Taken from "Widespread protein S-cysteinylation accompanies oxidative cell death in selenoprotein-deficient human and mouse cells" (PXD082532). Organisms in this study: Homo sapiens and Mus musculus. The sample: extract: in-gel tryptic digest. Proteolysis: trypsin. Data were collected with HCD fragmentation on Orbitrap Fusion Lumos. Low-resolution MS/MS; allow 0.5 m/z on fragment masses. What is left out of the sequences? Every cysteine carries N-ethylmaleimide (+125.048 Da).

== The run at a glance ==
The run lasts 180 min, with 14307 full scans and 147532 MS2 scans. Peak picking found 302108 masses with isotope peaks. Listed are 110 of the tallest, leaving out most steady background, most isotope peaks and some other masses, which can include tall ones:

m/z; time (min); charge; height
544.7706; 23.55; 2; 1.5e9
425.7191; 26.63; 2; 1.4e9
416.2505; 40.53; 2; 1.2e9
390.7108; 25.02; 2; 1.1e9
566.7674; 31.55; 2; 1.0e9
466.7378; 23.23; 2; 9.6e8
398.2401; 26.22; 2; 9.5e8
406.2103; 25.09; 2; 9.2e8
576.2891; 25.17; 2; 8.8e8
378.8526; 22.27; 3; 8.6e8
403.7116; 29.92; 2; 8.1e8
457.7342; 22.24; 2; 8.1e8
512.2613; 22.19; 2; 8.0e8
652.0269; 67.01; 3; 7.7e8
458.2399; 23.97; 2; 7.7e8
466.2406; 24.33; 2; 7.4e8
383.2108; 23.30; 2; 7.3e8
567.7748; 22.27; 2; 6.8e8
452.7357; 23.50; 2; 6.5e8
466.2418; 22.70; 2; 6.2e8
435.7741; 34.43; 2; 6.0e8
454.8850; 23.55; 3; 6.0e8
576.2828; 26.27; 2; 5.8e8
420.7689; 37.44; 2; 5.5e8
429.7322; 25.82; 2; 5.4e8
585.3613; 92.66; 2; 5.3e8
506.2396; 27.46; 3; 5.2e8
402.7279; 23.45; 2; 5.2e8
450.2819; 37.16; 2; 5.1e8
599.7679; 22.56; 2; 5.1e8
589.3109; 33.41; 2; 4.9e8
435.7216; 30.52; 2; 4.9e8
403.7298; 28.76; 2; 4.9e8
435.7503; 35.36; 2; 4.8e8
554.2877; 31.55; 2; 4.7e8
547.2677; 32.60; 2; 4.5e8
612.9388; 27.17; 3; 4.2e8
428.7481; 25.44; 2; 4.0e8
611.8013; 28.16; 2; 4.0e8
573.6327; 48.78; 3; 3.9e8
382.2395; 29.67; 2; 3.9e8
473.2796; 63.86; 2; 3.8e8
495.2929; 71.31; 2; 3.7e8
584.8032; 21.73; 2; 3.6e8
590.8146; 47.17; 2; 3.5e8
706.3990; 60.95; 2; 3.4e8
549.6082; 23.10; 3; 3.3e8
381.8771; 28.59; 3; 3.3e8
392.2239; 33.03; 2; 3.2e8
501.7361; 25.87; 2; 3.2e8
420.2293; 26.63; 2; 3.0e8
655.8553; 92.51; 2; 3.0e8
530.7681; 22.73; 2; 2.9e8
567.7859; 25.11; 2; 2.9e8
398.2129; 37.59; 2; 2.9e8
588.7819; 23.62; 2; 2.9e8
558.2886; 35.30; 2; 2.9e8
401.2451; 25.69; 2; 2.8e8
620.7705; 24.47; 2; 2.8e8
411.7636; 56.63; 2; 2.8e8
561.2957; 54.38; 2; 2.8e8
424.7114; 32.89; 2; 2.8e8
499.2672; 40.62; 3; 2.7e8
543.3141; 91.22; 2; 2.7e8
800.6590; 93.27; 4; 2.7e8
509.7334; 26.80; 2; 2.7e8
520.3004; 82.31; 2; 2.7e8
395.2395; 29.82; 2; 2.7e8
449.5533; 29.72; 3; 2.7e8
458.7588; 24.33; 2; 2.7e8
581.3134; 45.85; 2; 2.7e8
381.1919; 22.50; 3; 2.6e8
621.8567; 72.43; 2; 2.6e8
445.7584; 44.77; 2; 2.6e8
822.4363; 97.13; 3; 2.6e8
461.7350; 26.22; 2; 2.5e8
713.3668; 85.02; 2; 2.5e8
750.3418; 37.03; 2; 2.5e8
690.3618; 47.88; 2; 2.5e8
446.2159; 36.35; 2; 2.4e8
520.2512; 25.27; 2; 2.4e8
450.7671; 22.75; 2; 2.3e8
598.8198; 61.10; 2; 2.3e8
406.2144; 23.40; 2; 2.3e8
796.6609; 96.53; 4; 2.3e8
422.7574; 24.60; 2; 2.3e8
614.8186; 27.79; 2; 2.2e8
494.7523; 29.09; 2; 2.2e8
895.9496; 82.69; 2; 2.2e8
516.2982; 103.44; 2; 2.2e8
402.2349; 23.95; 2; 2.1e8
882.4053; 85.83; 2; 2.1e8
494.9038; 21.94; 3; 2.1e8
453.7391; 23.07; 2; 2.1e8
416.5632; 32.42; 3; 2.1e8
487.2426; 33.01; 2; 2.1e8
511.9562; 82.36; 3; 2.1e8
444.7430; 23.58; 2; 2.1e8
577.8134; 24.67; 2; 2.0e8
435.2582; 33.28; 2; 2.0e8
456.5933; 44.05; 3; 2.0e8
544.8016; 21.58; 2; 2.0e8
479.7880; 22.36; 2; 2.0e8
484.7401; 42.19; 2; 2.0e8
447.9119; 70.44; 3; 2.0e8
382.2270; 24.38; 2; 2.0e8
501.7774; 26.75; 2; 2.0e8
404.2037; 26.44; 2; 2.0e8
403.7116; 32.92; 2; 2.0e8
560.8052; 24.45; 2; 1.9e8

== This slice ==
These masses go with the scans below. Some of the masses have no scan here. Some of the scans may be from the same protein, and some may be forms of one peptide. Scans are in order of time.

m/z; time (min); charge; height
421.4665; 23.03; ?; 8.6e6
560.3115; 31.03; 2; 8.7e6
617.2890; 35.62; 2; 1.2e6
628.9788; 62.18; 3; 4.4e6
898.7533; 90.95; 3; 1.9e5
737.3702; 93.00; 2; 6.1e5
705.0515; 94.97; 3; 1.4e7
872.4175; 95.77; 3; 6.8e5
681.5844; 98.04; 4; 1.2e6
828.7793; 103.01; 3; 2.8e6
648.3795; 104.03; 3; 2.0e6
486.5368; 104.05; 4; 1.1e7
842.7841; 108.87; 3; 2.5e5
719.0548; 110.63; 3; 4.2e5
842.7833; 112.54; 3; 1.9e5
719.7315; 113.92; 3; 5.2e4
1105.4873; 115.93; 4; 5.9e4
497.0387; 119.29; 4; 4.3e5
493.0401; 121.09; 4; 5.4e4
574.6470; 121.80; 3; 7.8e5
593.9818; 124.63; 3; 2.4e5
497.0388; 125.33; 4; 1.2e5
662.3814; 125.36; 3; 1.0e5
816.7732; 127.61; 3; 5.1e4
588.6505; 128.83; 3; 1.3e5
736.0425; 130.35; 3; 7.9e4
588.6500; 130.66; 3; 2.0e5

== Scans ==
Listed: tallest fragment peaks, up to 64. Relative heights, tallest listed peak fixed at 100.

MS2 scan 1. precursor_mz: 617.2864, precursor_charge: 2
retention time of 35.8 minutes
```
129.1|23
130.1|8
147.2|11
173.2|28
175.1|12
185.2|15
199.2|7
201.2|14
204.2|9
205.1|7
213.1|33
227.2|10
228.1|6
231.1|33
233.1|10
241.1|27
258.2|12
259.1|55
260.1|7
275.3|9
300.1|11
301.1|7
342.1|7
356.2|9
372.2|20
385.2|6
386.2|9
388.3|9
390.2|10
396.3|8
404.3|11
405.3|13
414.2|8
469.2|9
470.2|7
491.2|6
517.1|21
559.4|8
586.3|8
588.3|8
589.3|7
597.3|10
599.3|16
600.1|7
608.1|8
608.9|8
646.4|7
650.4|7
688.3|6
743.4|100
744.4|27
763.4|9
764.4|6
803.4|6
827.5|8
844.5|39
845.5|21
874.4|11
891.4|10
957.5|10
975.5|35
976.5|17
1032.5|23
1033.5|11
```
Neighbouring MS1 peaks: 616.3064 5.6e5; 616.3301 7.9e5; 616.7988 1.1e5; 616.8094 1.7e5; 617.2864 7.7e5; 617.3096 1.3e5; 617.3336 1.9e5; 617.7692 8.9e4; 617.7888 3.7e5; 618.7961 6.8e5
Rank 1: [Acetyl]-SEMTPEELQK, 0.80
Source protein: Small nuclear ribonucleoprotein Sm D2 (SNRPD2, P62316, Homo sapiens), if the peptide is right
Marked peaks:
- y1, 147.2
- y2, 275.3
- y3, 388.3
- y5, 646.4
- y6, 743.4
- y7, 844.5
- y8, 975.5
- b2, 259.1
- b3, 390.2
- b4, 491.2
- b5, 588.3
- y1-H2O, 129.1
- y2-NH3, 258.2
- y7-NH3, 827.5
- y8-H2O, 957.5
- b2-H2O, 241.1
- a2, 231.1
- b3-H2O or y6²⁺, 372.2
- y6 isotope, 744.4
- y7 isotope, 845.5
- y8 isotope, 976.5

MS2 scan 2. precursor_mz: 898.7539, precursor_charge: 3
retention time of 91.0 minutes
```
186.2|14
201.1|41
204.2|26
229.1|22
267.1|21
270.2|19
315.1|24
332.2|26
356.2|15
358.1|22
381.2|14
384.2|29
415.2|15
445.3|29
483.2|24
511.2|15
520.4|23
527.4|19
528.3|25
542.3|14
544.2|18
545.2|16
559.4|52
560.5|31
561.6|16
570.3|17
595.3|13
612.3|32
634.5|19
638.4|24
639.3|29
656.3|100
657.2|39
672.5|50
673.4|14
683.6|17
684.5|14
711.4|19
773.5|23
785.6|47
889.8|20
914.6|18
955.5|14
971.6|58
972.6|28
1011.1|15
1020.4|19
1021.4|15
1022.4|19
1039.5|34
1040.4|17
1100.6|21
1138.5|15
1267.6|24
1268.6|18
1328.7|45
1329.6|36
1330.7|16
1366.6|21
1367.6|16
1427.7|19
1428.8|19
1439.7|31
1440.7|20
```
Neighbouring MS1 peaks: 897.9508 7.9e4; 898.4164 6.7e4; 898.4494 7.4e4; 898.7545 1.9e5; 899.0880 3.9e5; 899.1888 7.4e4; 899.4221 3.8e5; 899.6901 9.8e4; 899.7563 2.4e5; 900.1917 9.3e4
Rank 1: EHNFQPGDNVEVCEGELINLQGK, 0.99
Source protein: Transcription elongation factor SPT5 (SUPT5H, O00267, Homo sapiens)
Marked peaks:
- y2, 204.2
- y3, 332.2
- y4, 445.3
- y5, 559.4
- y6, 672.5
- y7, 785.6
- y8, 914.6
- y9, 971.6
- y10, 1100.6
- y11, 1328.7
- y12, 1427.7
- y18²⁺, 1020.4
- b2, 267.1
- b3, 381.2
- b4, 528.3
- b5, 656.3
- b9, 1039.5
- b9²⁺, 520.4
- b10, 1138.5
- b11, 1267.6
- b11²⁺, 634.5
- b12, 1366.6
- b16²⁺, 955.5
- y2-H2O, 186.2
- y18-H2O²⁺, 1011.1
- b4-NH3, 511.2
- b5-H2O, 638.4
- b5-NH3, 639.3
- b9-NH3, 1022.4
- b5 isotope, 657.2
- y6 isotope, 673.4
- y9 isotope, 972.6
- b9 isotope, 1040.4
- b11 isotope, 1268.6
- y11 isotope, 1329.6
- b12 isotope, 1367.6
- y12 isotope, 1428.8

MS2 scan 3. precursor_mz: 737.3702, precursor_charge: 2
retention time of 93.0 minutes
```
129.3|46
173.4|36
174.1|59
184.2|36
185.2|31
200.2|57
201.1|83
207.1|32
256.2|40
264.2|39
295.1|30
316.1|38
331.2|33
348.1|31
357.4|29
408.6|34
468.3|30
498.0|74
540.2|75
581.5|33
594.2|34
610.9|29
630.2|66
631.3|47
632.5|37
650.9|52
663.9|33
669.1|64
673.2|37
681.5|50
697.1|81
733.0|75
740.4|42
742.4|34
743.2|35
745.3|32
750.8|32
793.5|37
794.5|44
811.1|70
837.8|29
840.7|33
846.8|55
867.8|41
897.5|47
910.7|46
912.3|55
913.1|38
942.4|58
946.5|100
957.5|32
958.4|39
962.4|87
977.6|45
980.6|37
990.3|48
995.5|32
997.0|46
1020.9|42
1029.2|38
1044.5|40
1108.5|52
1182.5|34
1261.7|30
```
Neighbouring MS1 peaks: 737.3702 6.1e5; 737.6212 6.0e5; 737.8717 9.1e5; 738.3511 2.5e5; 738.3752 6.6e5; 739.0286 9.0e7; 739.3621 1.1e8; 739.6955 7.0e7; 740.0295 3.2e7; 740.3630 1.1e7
Rank 1: not identified

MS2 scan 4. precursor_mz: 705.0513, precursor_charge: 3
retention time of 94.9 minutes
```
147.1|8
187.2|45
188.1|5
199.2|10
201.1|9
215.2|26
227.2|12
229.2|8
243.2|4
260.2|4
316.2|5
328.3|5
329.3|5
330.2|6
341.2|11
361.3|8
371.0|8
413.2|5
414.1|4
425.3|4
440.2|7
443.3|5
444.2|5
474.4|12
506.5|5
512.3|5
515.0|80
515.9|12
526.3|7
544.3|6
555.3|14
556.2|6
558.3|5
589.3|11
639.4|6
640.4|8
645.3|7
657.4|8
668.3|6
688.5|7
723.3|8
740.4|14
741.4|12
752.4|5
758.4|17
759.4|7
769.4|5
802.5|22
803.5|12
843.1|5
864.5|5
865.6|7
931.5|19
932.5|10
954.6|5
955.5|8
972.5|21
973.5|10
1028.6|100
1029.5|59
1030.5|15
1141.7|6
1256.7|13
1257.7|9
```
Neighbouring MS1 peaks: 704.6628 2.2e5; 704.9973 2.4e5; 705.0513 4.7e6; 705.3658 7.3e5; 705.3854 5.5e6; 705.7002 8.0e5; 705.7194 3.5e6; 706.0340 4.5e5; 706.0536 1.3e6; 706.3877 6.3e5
Rank 1: TILSNQTVDIPENVDITLK, 0.99
Source protein: Large ribosomal subunit protein uL6 (RPL9, P32969, Homo sapiens)
Marked peaks:
- y1, 147.1
- y2, 260.2
- y3, 361.3
- y4, 474.4
- y5, 589.3
- y6, 688.5
- y7, 802.5
- y8, 931.5
- y9, 1028.6
- y9²⁺, 515.0
- y10, 1141.7
- y11, 1256.7
- b2, 215.2
- b3, 328.3
- b6, 657.4
- b7, 758.4
- b9, 972.5
- y2-NH3, 243.2
- b5-NH3, 512.3
- b6-H2O, 639.4
- b6-NH3, 640.4
- b7-H2O, 740.4
- b9-H2O, 954.6
- b9-NH3, 955.5
- a2, 187.2
- b7 isotope, 759.4
- y7 isotope, 803.5
- y8 isotope, 932.5
- b9 isotope, 973.5
- y9 isotope, 1029.5
- y11 isotope, 1257.7

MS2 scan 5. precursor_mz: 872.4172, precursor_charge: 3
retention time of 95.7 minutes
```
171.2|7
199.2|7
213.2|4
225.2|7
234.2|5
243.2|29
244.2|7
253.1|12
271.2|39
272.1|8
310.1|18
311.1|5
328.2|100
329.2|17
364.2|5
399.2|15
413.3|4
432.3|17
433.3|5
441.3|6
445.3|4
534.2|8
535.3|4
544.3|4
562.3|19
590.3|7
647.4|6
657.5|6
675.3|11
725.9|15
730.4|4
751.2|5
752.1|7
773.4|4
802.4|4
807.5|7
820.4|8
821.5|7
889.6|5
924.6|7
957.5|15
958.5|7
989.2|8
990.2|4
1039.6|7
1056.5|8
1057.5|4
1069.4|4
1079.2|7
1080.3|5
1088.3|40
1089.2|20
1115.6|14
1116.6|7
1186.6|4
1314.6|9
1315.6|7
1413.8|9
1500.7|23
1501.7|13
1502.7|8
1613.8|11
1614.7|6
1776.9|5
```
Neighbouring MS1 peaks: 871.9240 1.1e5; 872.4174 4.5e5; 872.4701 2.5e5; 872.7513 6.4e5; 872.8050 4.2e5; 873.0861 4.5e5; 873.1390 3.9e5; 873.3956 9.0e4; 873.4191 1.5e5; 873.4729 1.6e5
Rank 1: [Acetyl]-DLGLPTEAYISVEEVHDDGTPTSK, 0.75
Source protein: 26S proteasome non-ATPase regulatory subunit 7 (PSMD7, P51665, Homo sapiens), if the peptide is right
Marked peaks:
- y2, 234.2
- y4, 432.3
- y6, 590.3
- y8, 820.4
- y9, 957.5
- y10, 1056.5
- y12, 1314.6
- y13, 1413.8
- y14, 1500.7
- y15, 1613.8
- y15²⁺, 807.5
- y16, 1776.9
- y17²⁺, 924.6
- y18²⁺, 989.2
- y20²⁺, 1088.3
- y20³⁺, 725.9
- b2, 271.2
- b3, 328.2
- b4, 441.3
- b10, 1115.6
- y8-H2O, 802.4
- y20-H2O²⁺, 1079.2
- b2-H2O, 253.1
- b3-H2O, 310.1
- a2, 243.2
- a4, 413.3
- y4 isotope, 433.3
- y9 isotope, 958.5
- y10 isotope, 1057.5
- b10 isotope, 1116.6
- y12 isotope, 1315.6
- y14 isotope, 1501.7
- y15 isotope, 1614.7

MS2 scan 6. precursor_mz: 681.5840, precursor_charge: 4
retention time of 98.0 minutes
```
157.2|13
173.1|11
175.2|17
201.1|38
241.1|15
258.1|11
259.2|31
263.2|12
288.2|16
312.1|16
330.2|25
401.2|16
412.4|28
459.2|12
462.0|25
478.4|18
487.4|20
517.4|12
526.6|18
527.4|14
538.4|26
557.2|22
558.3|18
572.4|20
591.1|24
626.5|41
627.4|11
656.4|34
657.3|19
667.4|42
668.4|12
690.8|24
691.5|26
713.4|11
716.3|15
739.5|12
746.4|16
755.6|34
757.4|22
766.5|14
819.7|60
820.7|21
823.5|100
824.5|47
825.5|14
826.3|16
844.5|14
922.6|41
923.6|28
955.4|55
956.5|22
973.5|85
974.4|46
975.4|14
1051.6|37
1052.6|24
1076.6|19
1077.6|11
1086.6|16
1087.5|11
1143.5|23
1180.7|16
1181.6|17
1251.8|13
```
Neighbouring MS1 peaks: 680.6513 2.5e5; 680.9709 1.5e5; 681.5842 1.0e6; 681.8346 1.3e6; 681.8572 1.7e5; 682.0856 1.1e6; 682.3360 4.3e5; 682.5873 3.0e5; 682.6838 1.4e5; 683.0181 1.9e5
Rank 1: [Acetyl]-TFEHVTSEIGAEEAEEVGVEHLLR, 0.45
Source protein: 26S proteasome non-ATPase regulatory subunit 7 (PSMD7, P51665, Homo sapiens), if the peptide is right
Marked peaks:
- y1, 175.2
- y2, 288.2
- y3, 401.2
- y3²⁺, 201.1
- y4, 538.4
- y5, 667.4
- y6, 766.5
- y7, 823.5
- y7²⁺, 412.4
- y8, 922.6
- y8²⁺, 462.0
- y9, 1051.6
- y10, 1180.7
- y10²⁺, 591.1
- y11, 1251.8
- y11²⁺, 626.5
- y13²⁺, 755.6
- y15²⁺, 819.7
- b4, 557.2
- b5, 656.4
- b6, 757.4
- b7, 844.5
- b8, 973.5
- b8²⁺, 487.4
- b9, 1086.6
- b10, 1143.5
- b10²⁺, 572.4
- y1-H2O, 157.2
- y13-H2O²⁺, 746.4
- b6-H2O, 739.5
- b7-H2O, 826.3
- b8-H2O, 955.4
- a2, 263.2
- b5 isotope, 657.3
- y5 isotope, 668.4
- y7 isotope, 824.5
- y8 isotope, 923.6
- b8-H2O isotope, 956.5
- b8 isotope, 974.4
- y9 isotope, 1052.6
- b9 isotope, 1087.5

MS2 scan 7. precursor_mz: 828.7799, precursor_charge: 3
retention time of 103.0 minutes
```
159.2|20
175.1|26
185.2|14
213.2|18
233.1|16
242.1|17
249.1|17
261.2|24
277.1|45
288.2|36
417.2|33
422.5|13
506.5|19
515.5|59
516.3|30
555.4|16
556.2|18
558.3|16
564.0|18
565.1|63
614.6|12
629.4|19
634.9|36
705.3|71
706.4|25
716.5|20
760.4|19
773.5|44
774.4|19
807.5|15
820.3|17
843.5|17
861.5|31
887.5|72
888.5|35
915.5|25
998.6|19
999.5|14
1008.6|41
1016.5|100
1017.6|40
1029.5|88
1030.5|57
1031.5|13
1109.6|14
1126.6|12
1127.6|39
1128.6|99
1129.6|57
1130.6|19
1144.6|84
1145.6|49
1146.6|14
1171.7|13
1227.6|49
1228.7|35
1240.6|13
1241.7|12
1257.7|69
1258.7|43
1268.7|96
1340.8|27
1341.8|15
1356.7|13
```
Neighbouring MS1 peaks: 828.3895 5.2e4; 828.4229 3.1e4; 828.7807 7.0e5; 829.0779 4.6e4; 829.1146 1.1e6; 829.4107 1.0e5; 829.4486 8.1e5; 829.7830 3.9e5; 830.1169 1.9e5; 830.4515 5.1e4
Rank 1: SVYAHFPINVVIQENGSLVEIR, 0.99
Source protein: Large ribosomal subunit protein uL6 (RPL9, P32969, Homo sapiens)
Marked peaks:
- y1, 175.1
- y2, 288.2
- y3, 417.2
- y4, 516.3
- y5, 629.4
- y6, 716.5
- y7, 773.5
- y8, 887.5
- y9, 1016.5
- y10, 1144.6
- y11, 1257.7
- y12, 1356.7
- b5, 558.3
- b6, 705.3
- b8, 915.5
- b9, 1029.5
- b9²⁺, 515.5
- b10, 1128.6
- b10²⁺, 565.1
- b11, 1227.6
- b11²⁺, 614.6
- b12, 1340.8
- y9-H2O, 998.6
- y10-H2O, 1126.6
- y10-NH3, 1127.6
- y11-NH3, 1240.6
- a2, 159.2
- b6 isotope, 706.4
- y8 isotope, 888.5
- y9 isotope, 1017.6
- b9 isotope, 1030.5
- b10 isotope, 1129.6
- y10 isotope, 1145.6
- b11 isotope, 1228.7
- y11-NH3 isotope, 1241.7
- y11 isotope, 1258.7
- b12 isotope, 1341.8

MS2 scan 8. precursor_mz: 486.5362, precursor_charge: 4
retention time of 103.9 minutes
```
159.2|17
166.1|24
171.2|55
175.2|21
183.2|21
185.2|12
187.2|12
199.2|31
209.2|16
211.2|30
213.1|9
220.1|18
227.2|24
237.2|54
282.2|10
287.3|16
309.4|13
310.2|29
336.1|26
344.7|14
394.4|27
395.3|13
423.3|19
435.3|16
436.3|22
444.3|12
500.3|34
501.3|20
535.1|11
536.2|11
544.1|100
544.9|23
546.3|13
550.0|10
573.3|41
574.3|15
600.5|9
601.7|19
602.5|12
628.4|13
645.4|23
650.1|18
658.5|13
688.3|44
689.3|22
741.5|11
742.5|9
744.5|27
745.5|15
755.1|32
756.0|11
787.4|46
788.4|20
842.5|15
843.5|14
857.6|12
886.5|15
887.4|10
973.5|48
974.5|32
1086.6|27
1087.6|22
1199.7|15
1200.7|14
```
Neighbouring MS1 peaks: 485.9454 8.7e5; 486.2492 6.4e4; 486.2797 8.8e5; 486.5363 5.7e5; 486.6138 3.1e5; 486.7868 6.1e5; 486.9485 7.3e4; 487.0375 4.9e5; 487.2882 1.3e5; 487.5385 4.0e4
Rank 1: VVVHPLVLLSVVDHFNR, 0.99
Source protein: 26S proteasome non-ATPase regulatory subunit 7 (PSMD7, P51665, Homo sapiens)
Marked peaks:
- y1, 175.2
- y3, 436.3
- y4, 573.3
- y4²⁺, 287.3
- y5, 688.3
- y5²⁺, 344.7
- y6, 787.4
- y6²⁺, 394.4
- y7, 886.5
- y8, 973.5
- y9, 1086.6
- y9²⁺, 544.1
- y10, 1199.7
- y10²⁺, 600.5
- y11²⁺, 650.1
- y13²⁺, 755.1
- b2, 199.2
- b4, 435.3
- b6, 645.4
- b7, 744.5
- b8, 857.6
- a2, 171.2
- b12²⁺ or b6-NH3, 628.4
- y4 isotope, 574.3
- y5 isotope, 689.3
- b7 isotope, 745.5
- y6 isotope, 788.4
- y7 isotope, 887.4
- y8 isotope, 974.5
- y9 isotope, 1087.6

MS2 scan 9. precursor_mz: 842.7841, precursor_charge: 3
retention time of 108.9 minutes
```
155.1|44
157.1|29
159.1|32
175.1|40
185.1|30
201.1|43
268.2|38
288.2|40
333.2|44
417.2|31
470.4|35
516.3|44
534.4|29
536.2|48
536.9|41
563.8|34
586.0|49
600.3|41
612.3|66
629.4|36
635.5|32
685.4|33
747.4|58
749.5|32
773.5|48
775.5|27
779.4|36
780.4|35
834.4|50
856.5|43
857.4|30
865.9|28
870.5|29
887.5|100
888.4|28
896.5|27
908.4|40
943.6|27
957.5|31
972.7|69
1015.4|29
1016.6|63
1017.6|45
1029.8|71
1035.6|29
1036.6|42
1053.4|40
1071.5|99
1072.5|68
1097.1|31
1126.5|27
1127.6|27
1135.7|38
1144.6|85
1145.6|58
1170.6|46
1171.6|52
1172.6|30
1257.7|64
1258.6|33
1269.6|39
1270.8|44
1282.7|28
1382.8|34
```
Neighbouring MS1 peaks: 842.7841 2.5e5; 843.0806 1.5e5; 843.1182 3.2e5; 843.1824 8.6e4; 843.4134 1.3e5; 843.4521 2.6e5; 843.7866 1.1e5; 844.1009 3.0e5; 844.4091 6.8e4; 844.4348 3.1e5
Rank 1: unknown

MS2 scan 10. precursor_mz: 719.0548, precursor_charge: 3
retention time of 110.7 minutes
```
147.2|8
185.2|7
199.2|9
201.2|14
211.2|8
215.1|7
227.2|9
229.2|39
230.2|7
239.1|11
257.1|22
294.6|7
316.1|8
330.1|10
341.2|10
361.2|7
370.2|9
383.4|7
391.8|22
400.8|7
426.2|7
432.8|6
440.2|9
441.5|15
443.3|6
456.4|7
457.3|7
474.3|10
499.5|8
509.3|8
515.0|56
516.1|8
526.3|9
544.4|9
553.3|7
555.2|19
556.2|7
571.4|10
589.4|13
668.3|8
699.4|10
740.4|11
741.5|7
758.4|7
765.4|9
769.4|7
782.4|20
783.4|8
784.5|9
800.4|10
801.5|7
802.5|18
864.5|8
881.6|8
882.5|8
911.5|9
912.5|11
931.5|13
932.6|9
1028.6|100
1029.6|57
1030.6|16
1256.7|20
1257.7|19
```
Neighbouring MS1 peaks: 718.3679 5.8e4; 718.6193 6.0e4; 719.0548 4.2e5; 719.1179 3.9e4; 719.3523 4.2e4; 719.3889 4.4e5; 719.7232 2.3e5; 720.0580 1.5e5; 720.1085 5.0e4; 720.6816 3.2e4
Relative to scan 4, this peptide measures about 42.01 Da heavier. Recurring here: that scan's y3, y4, y5, y7, y8, y9, y9²⁺ and y11. Moved by the same mass: that scan's b2 to 257.1, b3 to 370.2, b6 to 699.4, b7 to 800.4.
Rank 1: [Acetyl]-TILSNQTVDIPENVDITLK, 0.85
Source protein: Large ribosomal subunit protein uL6 (RPL9, P32969, Homo sapiens)
Marked peaks:
- y1, 147.2
- y3, 361.2
- y4, 474.3
- y5, 589.4
- y7, 802.5
- y8, 931.5
- y9, 1028.6
- y9²⁺, 515.0
- y11, 1256.7
- b2, 257.1
- b3, 370.2
- b6, 699.4
- b7, 800.4
- b7²⁺, 400.8
- y4-H2O, 456.4
- b2-H2O, 239.1
- b5-H2O, 553.3
- b7-H2O, 782.4
- b12-H2O²⁺, 668.3
- a2, 229.2
- y8 isotope, 932.6
- y9 isotope, 1029.6
- y11 isotope, 1257.7

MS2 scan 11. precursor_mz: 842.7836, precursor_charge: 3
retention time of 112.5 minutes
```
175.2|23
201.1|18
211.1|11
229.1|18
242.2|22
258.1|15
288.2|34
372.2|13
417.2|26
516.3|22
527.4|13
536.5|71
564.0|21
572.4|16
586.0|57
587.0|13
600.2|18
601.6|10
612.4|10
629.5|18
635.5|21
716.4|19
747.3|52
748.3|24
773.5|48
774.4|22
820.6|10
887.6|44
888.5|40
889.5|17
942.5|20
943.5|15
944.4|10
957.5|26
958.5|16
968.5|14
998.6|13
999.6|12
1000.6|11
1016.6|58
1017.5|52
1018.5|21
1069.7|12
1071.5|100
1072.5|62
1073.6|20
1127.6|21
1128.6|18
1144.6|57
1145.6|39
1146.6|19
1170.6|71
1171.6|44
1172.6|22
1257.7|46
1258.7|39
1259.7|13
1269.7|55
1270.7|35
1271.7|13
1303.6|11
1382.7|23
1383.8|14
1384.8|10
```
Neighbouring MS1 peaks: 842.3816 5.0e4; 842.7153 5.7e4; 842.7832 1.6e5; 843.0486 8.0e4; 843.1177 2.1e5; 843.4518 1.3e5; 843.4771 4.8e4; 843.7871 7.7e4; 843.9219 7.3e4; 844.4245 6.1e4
Rank 1: [Acetyl]-SVYAHFPINVVIQENGSLVEIR, 0.30
Source protein: Large ribosomal subunit protein uL6 (RPL9, P32969, Homo sapiens), if the peptide is right
Marked peaks:
- y1, 175.2
- y2, 288.2
- y3, 417.2
- y4, 516.3
- y6, 716.4
- y7, 773.5
- y8, 887.6
- y9, 1016.6
- y10, 1144.6
- y11, 1257.7
- b2, 229.1
- b5, 600.2
- b6, 747.3
- b8, 957.5
- b9, 1071.5
- b9²⁺, 536.5
- b10, 1170.6
- b10²⁺, 586.0
- b11, 1269.7
- b11²⁺, 635.5
- b12, 1382.7
- b14²⁺, 820.6
- y5-NH3, 612.4
- y9-H2O, 998.6
- y10-NH3, 1127.6
- b2-H2O, 211.1
- a2, 201.1
- y5 or y11²⁺, 629.5
- b6 isotope, 748.3
- y7 isotope, 774.4
- b8 isotope, 958.5
- b9 isotope, 1072.5
- y10-NH3 isotope, 1128.6
- y10 isotope, 1145.6
- b10 isotope, 1171.6
- y11 isotope, 1258.7
- b11 isotope, 1270.7
- b12 isotope, 1383.8

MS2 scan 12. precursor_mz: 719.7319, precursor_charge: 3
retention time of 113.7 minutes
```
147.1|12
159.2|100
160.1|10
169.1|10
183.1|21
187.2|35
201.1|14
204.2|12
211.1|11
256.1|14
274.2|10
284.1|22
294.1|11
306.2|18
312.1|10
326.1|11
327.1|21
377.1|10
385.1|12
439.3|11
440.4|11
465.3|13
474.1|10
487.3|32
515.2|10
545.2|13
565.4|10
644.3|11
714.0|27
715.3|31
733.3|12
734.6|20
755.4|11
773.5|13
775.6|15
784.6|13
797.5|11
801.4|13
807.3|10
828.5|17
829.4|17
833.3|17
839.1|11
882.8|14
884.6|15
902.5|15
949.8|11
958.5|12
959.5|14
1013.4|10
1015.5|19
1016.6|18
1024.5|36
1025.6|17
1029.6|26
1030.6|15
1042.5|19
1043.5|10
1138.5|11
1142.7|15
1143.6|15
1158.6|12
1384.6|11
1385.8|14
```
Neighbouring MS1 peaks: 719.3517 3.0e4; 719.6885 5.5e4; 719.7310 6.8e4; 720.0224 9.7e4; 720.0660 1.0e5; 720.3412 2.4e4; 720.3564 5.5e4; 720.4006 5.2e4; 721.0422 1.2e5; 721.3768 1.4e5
Rank 1: KLESSVEELISDHLLAVFK, 0.99
Source protein: tRNA pseudouridine synthase Pus10 (PUS10, Q3MIT2, Homo sapiens)
Marked peaks:
- y1, 147.1
- y2, 294.1
- y9, 1029.6
- y9²⁺, 515.2
- y10, 1142.7
- y14²⁺, 807.3
- y17²⁺, 958.5
- b5, 545.2
- b6, 644.3
- b7, 773.5
- b8, 902.5
- b9, 1015.5
- b13²⁺, 734.6
- b7-H2O, 755.4
- precursor-H2O³⁺, 714.0
- y9 isotope, 1030.6

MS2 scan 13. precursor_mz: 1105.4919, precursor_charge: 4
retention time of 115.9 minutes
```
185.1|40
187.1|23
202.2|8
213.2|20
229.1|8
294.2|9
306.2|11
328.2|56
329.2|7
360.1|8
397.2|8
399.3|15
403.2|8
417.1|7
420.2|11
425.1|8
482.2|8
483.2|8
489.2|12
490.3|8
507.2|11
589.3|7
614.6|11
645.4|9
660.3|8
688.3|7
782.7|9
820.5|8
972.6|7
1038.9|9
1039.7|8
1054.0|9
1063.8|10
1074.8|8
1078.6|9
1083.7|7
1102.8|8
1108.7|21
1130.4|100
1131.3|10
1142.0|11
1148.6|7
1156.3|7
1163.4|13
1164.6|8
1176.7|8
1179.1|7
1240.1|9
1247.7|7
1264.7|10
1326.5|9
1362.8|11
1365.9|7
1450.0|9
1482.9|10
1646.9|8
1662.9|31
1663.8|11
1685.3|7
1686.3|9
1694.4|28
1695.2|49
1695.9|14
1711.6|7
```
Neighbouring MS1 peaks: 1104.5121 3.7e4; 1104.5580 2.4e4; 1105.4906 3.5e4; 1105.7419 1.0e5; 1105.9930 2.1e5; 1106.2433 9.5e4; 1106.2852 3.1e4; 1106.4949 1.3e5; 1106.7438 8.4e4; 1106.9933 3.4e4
Rank 1: VLDVSNSFAVPFDEDDKDDSVWFLDHDYLENM[Oxidation]YGMFK, 0.90
Source protein: 26S proteasome non-ATPase regulatory subunit 7 (PSMD7, P51665, Homo sapiens)
Marked peaks:
- y2, 294.2
- y3, 425.1
- y4, 482.2
- y5, 645.4
- y9, 1148.6
- y18²⁺, 1156.3
- y23²⁺, 1450.0
- y27²⁺, 1694.4
- y31³⁺, 1264.7
- b2, 213.2
- b3, 328.2
- y27-H2O²⁺, 1685.3
- a2, 185.1
- a4, 399.3

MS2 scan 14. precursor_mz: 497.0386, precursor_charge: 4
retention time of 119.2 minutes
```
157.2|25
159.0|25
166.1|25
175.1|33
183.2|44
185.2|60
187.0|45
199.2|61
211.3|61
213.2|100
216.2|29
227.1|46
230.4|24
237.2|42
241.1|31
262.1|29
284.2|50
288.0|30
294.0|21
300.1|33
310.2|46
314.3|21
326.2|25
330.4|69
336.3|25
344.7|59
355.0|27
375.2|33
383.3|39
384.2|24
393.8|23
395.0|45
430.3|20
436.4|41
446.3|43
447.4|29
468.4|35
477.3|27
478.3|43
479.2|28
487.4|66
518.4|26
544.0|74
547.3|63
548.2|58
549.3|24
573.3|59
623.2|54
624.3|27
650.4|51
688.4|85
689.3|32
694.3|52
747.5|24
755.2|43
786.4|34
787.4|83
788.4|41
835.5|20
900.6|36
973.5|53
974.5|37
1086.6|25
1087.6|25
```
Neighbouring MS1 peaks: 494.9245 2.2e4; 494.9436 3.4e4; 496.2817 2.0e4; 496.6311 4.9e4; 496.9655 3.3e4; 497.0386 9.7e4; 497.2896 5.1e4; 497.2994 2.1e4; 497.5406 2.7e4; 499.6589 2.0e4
Compared with scan 8, the neutral mass is about 42.01 Da heavier. Shared peaks include that scan's y3, y4, y5, y6, y8, y9, y9²⁺ and y13²⁺. Shifted by that mass: scan 8's b2 to 241.1, b4 to 477.3, b7 to 786.4.
Rank 1: [Acetyl]-VVVHPLVLLSVVDHFNR, 0.80
Source protein: 26S proteasome non-ATPase regulatory subunit 7 (PSMD7, P51665, Homo sapiens), if the peptide is right
Marked peaks:
- y1, 175.1
- y3, 436.4
- y4, 573.3
- y5, 688.4
- y6, 787.4
- y8, 973.5
- y8²⁺, 487.4
- y9, 1086.6
- y9²⁺, 544.0
- y13²⁺, 755.2
- b2, 241.1
- b4, 477.3
- b5²⁺, 288.0
- b7, 786.4
- b7²⁺, 393.8
- y1-H2O, 157.2
- a2, 213.2
- y5 isotope, 689.3
- y6 isotope, 788.4
- y8 isotope, 974.5

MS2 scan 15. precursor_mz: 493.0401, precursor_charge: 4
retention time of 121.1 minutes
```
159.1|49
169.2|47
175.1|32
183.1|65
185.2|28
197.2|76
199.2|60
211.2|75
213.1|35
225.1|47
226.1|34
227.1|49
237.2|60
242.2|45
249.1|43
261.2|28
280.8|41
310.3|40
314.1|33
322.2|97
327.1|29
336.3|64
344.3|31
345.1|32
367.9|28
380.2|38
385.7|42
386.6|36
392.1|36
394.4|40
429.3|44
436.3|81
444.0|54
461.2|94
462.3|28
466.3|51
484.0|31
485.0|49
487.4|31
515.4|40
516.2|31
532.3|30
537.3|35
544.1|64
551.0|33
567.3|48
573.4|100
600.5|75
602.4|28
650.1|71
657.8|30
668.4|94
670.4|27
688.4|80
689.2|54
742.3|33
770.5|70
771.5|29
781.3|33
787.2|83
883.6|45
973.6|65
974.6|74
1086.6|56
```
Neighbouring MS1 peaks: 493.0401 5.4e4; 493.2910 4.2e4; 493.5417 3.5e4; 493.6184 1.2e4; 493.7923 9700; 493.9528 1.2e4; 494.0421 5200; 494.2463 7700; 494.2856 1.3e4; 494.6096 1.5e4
Compared with scan 8, the neutral mass is about 26.02 Da heavier. Recurring here: that scan's y3, y4, y5, y8, y9, y9²⁺, y10²⁺ and y11²⁺. Shifted by that mass: that scan's b2 to 225.1, b4 to 461.2, b7 to 770.5, b8 to 883.6.
Rank 1: [Delta:H(2)C(2)]-VVVHPLVLLSVVDHFNR, 0.80
Source protein: 26S proteasome non-ATPase regulatory subunit 7 (PSMD7, P51665, Homo sapiens), if the peptide is right
Marked peaks:
- y1, 175.1
- y3, 436.3
- y4, 573.4
- y5, 688.4
- y8, 973.6
- y8²⁺, 487.4
- y9, 1086.6
- y9²⁺, 544.1
- y10²⁺, 600.5
- y11²⁺, 650.1
- b2, 225.1
- b4, 461.2
- b6²⁺, 336.3
- b7, 770.5
- b7²⁺, 385.7
- b8, 883.6
- y5-H2O, 670.4
- a2, 197.2
- b4 isotope, 462.3
- b7 isotope, 771.5

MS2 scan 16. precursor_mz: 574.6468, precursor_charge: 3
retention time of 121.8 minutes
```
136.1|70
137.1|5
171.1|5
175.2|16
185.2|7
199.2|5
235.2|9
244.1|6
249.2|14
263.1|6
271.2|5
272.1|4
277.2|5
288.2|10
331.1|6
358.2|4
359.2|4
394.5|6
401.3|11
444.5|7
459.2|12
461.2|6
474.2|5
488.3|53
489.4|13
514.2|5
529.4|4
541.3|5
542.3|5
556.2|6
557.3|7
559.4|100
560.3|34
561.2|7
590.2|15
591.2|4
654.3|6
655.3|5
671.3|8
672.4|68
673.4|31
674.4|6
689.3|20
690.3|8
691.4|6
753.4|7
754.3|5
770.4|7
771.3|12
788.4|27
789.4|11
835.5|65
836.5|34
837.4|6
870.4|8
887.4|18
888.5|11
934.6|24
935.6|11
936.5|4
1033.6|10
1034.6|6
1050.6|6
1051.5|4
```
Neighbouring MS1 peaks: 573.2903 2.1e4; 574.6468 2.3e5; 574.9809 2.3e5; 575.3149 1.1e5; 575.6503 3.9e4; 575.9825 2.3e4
Rank 1: TNDQMVVVYLASLIR, 0.99
Source protein: 26S proteasome non-ATPase regulatory subunit 7 (PSMD7, P51665, Homo sapiens)
Marked peaks:
- y1, 175.2
- y2, 288.2
- y3, 401.3
- y4, 488.3
- y5, 559.4
- y6, 672.4
- y7, 835.5
- y8, 934.6
- y9, 1033.6
- b3, 331.1
- b4, 459.2
- b5, 590.2
- b6, 689.3
- b7, 788.4
- b8, 887.4
- b9, 1050.6
- y5-H2O, 541.3
- b2-NH3, 199.2
- b6-H2O, 671.3
- b7-H2O, 770.4
- b7-NH3, 771.3
- b8-NH3, 870.4
- immonium Y, 136.1
- y4 isotope, 489.4
- y5 isotope, 560.3
- b5 isotope, 591.2
- y6 isotope, 673.4
- b6 isotope, 690.3
- b7 isotope, 789.4
- y7 isotope, 836.5
- b8 isotope, 888.5
- y8 isotope, 935.6
- y9 isotope, 1034.6
- b9 isotope, 1051.5

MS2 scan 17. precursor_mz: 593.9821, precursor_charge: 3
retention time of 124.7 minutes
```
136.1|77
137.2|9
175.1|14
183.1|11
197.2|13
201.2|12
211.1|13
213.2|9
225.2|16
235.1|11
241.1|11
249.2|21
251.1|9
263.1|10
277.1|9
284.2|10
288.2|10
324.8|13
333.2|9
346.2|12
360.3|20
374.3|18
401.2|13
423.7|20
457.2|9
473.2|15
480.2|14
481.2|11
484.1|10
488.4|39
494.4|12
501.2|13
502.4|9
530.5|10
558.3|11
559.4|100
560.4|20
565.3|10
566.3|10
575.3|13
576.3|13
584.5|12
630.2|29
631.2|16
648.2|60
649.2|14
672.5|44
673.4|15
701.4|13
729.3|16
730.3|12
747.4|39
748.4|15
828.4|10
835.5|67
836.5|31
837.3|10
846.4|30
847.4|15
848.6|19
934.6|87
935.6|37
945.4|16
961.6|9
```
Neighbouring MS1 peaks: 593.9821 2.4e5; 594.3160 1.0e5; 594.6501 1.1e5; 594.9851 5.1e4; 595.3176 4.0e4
Compared with scan 16, this peptide measures about 58.01 Da heavier. The peaks in common include scan 16's y1, y2, y3, y4, y5, y6, y7 and y8. Moved by the same mass: that scan's b5 to 648.2, b6 to 747.4, b7 to 846.4, b8 to 945.4.
Rank 1: [Acetyl]-TNDQM[Oxidation]VVVYLASLIR, 0.70
Source protein: 26S proteasome non-ATPase regulatory subunit 7 (PSMD7, P51665, Homo sapiens), if the peptide is right
Marked peaks:
- y1, 175.1
- y2, 288.2
- y3, 401.2
- y3²⁺, 201.2
- y4, 488.4
- y5, 559.4
- y6, 672.5
- y7, 835.5
- y8, 934.6
- b4, 501.2
- b5, 648.2
- b6, 747.4
- b7, 846.4
- b7²⁺, 423.7
- b8, 945.4
- b2-NH3, 241.1
- b5-H2O, 630.2
- b6-H2O, 729.3
- b7-H2O, 828.4
- b8²⁺ or a4, 473.2
- immonium Y, 136.1
- y5 isotope, 560.4
- b5 isotope, 649.2
- y6 isotope, 673.4
- b6 isotope, 748.4
- y7 isotope, 836.5
- b7 isotope, 847.4
- y8 isotope, 935.6

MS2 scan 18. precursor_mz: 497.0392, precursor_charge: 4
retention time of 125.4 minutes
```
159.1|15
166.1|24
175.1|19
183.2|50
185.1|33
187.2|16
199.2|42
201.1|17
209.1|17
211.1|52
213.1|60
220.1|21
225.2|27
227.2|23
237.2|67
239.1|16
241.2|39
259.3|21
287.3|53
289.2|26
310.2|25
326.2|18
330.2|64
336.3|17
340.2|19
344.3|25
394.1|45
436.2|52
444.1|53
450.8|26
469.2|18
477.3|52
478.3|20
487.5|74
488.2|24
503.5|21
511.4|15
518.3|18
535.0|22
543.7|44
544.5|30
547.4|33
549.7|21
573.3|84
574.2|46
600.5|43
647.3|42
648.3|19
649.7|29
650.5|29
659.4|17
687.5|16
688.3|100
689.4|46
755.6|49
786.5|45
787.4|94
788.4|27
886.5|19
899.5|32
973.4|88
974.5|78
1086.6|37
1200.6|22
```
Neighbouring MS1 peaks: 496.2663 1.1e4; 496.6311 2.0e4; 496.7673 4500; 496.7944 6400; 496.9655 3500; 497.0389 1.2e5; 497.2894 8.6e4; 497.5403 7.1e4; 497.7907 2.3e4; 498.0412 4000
Against scan 8, this peptide measures about 42.01 Da heavier. The peaks in common include scan 8's y4, y5, y6, y7, y8, y9, y9²⁺ and y10²⁺. Moved by the same mass: scan 8's b2 to 241.2, b4 to 477.3, b6 to 687.5, b7 to 786.5, b8 to 899.5.
Rank 1: [Acetyl]-VVVHPLVLLSVVDHFNR, 0.85
Source protein: 26S proteasome non-ATPase regulatory subunit 7 (PSMD7, P51665, Homo sapiens)
Marked peaks:
- y1, 175.1
- y2, 289.2
- y3, 436.2
- y4, 573.3
- y5, 688.3
- y6, 787.4
- y7, 886.5
- y8, 973.4
- y8²⁺, 487.5
- y9, 1086.6
- y9²⁺, 543.7
- y10²⁺, 600.5
- b2, 241.2
- b3, 340.2
- b4, 477.3
- b4²⁺, 239.1
- b6, 687.5
- b6²⁺, 344.3
- b7, 786.5
- b8, 899.5
- y9-H2O²⁺, 535.0
- a2, 213.1
- a6, 659.4
- b7²⁺ or y6²⁺, 394.1
- b12²⁺ or y11²⁺, 649.7
- b4 isotope, 478.3
- y5 isotope, 689.4
- y6 isotope, 788.4

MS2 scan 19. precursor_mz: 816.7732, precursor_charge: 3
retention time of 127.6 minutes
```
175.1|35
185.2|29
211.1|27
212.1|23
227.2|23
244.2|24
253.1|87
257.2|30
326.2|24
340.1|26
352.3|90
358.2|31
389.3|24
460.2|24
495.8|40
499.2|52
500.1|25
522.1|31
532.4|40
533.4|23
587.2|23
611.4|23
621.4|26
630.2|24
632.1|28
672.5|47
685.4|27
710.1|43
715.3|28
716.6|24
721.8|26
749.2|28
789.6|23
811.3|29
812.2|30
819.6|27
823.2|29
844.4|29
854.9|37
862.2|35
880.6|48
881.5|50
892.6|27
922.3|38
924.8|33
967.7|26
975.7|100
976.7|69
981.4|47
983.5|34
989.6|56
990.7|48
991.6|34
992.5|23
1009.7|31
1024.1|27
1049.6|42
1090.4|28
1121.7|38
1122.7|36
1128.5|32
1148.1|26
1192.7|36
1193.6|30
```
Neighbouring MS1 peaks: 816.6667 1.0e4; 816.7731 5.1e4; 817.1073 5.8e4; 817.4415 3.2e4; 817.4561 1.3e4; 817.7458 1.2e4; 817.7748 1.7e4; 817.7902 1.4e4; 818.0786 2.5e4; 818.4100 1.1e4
Rank 1: DHVFPVNDGFQALQGIIHSILK, 0.98
Source protein: Anthrax toxin receptor 1 (ANTXR1, Q9H6X2, Homo sapiens)
Marked peaks:
- y4, 460.2
- y8, 880.6
- y10, 1121.7
- y11, 1192.7
- y18²⁺, 975.7
- b2, 253.1
- b3, 352.3
- b4, 499.2
- b9, 981.4
- b10, 1128.5
- y11 isotope, 1193.6

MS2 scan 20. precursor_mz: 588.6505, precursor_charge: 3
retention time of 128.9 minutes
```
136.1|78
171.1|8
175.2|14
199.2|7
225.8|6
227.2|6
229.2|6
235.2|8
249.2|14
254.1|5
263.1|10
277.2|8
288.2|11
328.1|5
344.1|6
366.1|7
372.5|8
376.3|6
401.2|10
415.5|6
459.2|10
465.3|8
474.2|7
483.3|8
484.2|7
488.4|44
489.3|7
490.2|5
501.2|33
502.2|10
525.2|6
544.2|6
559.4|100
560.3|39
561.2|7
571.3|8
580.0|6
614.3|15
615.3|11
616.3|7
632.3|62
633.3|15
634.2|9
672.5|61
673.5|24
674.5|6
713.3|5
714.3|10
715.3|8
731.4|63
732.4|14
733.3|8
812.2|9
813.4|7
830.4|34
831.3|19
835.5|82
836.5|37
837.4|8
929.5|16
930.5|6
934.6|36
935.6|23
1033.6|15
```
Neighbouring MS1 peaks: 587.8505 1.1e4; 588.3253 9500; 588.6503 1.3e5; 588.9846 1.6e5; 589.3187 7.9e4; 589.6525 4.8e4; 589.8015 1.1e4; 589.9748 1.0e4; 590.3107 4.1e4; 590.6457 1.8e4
Rank 1: [Acetyl]-TNDQMVVVYLASLIR, 0.40
Source protein: 26S proteasome non-ATPase regulatory subunit 7 (PSMD7, P51665, Homo sapiens), if the peptide is right
Marked peaks:
- y1, 175.2
- y2, 288.2
- y3, 401.2
- y4, 488.4
- y5, 559.4
- y6, 672.5
- y7, 835.5
- y8, 934.6
- y9, 1033.6
- b4, 501.2
- b5, 632.3
- b6, 731.4
- b7, 830.4
- b8, 929.5
- b8²⁺, 465.3
- b4-H2O, 483.3
- b5-H2O, 614.3
- b6-H2O, 713.3
- b6-NH3, 714.3
- immonium Y, 136.1
- y4 isotope, 489.3
- b4 isotope, 502.2
- y5 isotope, 560.3
- b5 isotope, 633.3
- y6 isotope, 673.5
- b6 isotope, 732.4
- b7 isotope, 831.3
- y7 isotope, 836.5
- b8 isotope, 930.5
- y8 isotope, 935.6

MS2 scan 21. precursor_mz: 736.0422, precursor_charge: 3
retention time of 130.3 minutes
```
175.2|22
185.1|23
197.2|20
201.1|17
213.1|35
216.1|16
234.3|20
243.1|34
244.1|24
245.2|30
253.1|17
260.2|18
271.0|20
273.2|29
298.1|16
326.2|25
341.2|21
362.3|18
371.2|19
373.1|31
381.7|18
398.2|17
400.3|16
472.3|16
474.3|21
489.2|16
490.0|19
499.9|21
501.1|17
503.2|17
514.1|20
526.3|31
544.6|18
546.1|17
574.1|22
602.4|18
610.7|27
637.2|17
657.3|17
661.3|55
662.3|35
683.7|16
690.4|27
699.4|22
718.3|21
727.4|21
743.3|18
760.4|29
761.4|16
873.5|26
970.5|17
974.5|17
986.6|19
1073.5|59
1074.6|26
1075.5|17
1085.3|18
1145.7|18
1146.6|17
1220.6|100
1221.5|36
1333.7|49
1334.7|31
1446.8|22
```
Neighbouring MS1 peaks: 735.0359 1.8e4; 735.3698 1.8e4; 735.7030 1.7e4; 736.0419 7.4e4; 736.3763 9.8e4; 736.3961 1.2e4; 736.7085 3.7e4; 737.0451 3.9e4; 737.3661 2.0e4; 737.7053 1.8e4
Rank 1: [Acetyl]-VEENFVILFSDLTMHELK, 0.85
Source protein: Transcription elongation factor SPT5 (SUPT5H, O00267, Homo sapiens)
Marked peaks:
- y2, 260.2
- y4, 526.3
- y5, 657.3
- y9, 1073.5
- y11, 1333.7
- y12, 1446.8
- b2, 271.0
- b3, 400.3
- b4, 514.1
- b5, 661.3
- b6, 760.4
- b7, 873.5
- y3-H2O, 371.2
- b2-H2O, 253.1
- b6-NH3, 743.3
- a2, 243.1
- y10²⁺ or b10²⁺, 610.7
- b8 or y8, 986.6
- y10 or b10, 1220.6
- b6 isotope, 761.4
- y9 isotope, 1074.6
- y11 isotope, 1334.7

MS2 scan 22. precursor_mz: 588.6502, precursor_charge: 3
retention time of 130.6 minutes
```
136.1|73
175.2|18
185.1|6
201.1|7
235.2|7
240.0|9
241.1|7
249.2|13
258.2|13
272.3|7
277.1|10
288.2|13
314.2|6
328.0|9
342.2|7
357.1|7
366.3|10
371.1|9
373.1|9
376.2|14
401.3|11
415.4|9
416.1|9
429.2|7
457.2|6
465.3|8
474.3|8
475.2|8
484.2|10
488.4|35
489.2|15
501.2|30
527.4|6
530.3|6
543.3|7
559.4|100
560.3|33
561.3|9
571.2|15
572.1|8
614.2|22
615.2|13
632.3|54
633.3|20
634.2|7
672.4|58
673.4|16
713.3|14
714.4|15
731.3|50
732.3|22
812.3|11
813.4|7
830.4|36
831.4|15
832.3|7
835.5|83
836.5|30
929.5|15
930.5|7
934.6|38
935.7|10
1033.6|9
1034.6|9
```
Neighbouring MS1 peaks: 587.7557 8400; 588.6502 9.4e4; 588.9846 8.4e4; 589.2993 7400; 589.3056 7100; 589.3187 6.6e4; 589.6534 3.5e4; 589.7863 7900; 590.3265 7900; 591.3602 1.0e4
Relative to scan 16, this peptide measures about 42.01 Da heavier. The peaks in common include scan 16's y2, y3, y4, y5, y6, y7, y8 and y9. Moved by the same mass: scan 16's b3 to 373.1, b4 to 501.2, b5 to 632.3, b6 to 731.3, b7 to 830.4.
Rank 1: [Acetyl]-TNDQMVVVYLASLIR, 0.65
Source protein: 26S proteasome non-ATPase regulatory subunit 7 (PSMD7, P51665, Homo sapiens), if the peptide is right
Marked peaks:
- y1, 175.2
- y2, 288.2
- y3, 401.3
- y3²⁺, 201.1
- y4, 488.4
- y5, 559.4
- y6, 672.4
- y7, 835.5
- y8, 934.6
- y9, 1033.6
- b2, 258.2
- b3, 373.1
- b4, 501.2
- b5, 632.3
- b6, 731.3
- b7, 830.4
- b8, 929.5
- b8²⁺, 465.3
- b2-H2O, 240.0
- b4-NH3, 484.2
- b5-H2O, 614.2
- b6-H2O, 713.3
- b6-NH3, 714.4
- b7-H2O, 812.3
- immonium Y, 136.1
- y4 isotope, 489.2
- y5 isotope, 560.3
- b5 isotope, 633.3
- y6 isotope, 673.4
- b6 isotope, 732.3
- b7 isotope, 831.4
- y7 isotope, 836.5
- b8 isotope, 930.5
- y8 isotope, 935.7

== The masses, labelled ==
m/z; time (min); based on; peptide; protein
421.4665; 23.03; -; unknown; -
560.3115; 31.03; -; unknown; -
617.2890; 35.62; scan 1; [Acetyl]-SEMTPEELQK (uncertain); SNRPD2, if the peptide is right
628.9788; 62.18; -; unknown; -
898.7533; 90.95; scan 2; EHNFQPGDNVEVCEGELINLQGK; SUPT5H
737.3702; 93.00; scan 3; unknown; -
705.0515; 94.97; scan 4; TILSNQTVDIPENVDITLK; RPL9
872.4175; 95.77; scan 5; [Acetyl]-DLGLPTEAYISVEEVHDDGTPTSK (uncertain); PSMD7, if the peptide is right
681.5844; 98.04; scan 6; [Acetyl]-TFEHVTSEIGAEEAEEVGVEHLLR (only a guess); PSMD7, if the peptide is right
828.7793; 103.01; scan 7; SVYAHFPINVVIQENGSLVEIR; RPL9
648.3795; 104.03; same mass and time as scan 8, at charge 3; VVVHPLVLLSVVDHFNR; PSMD7
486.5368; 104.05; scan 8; VVVHPLVLLSVVDHFNR; PSMD7
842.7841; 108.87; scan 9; unknown; -
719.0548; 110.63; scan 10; [Acetyl]-TILSNQTVDIPENVDITLK; RPL9
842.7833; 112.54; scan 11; [Acetyl]-SVYAHFPINVVIQENGSLVEIR (only a guess); RPL9, if the peptide is right
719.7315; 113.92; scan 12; KLESSVEELISDHLLAVFK; PUS10
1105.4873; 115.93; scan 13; VLDVSNSFAVPFDEDDKDDSVWFLDHDYLENM[Oxidation]YGMFK; PSMD7
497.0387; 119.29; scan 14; [Acetyl]-VVVHPLVLLSVVDHFNR (uncertain); PSMD7, if the peptide is right
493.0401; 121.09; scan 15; [Delta:H(2)C(2)]-VVVHPLVLLSVVDHFNR (uncertain); PSMD7, if the peptide is right
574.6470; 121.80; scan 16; TNDQMVVVYLASLIR; PSMD7
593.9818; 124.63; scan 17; [Acetyl]-TNDQM[Oxidation]VVVYLASLIR (uncertain); PSMD7, if the peptide is right
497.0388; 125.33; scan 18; [Acetyl]-VVVHPLVLLSVVDHFNR; PSMD7
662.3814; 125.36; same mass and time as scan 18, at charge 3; [Acetyl]-VVVHPLVLLSVVDHFNR; PSMD7
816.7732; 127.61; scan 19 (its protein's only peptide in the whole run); DHVFPVNDGFQALQGIIHSILK; ANTXR1 (rests on one peptide)
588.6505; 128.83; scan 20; [Acetyl]-TNDQMVVVYLASLIR (only a guess); PSMD7, if the peptide is right
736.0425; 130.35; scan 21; [Acetyl]-VEENFVILFSDLTMHELK; SUPT5H
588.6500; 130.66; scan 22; [Acetyl]-TNDQMVVVYLASLIR (uncertain); PSMD7, if the peptide is right

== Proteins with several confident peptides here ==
- Scans 2 and 21: 2 peptides of Transcription elongation factor SPT5 (SUPT5H, O00267, Homo sapiens). These scans cover residues 417-439 and 495-512 of its 1087 residues.
- Scans 4, 7 and 10: 2 peptides of Large ribosomal subunit protein uL6 (RPL9, P32969, Homo sapiens). These scans cover residues 3-21 and 94-115 of its 192 residues. Scan 11 may belong here too.
- Scans 8, 13, 16 and 18: 3 peptides of 26S proteasome non-ATPase regulatory subunit 7 (PSMD7, P51665, Homo sapiens). These scans cover residues 9-25, 47-83 and 253-267 of its 324 residues. Scans 5, 6, 14, 15, 17, 20 and 22 may belong here too.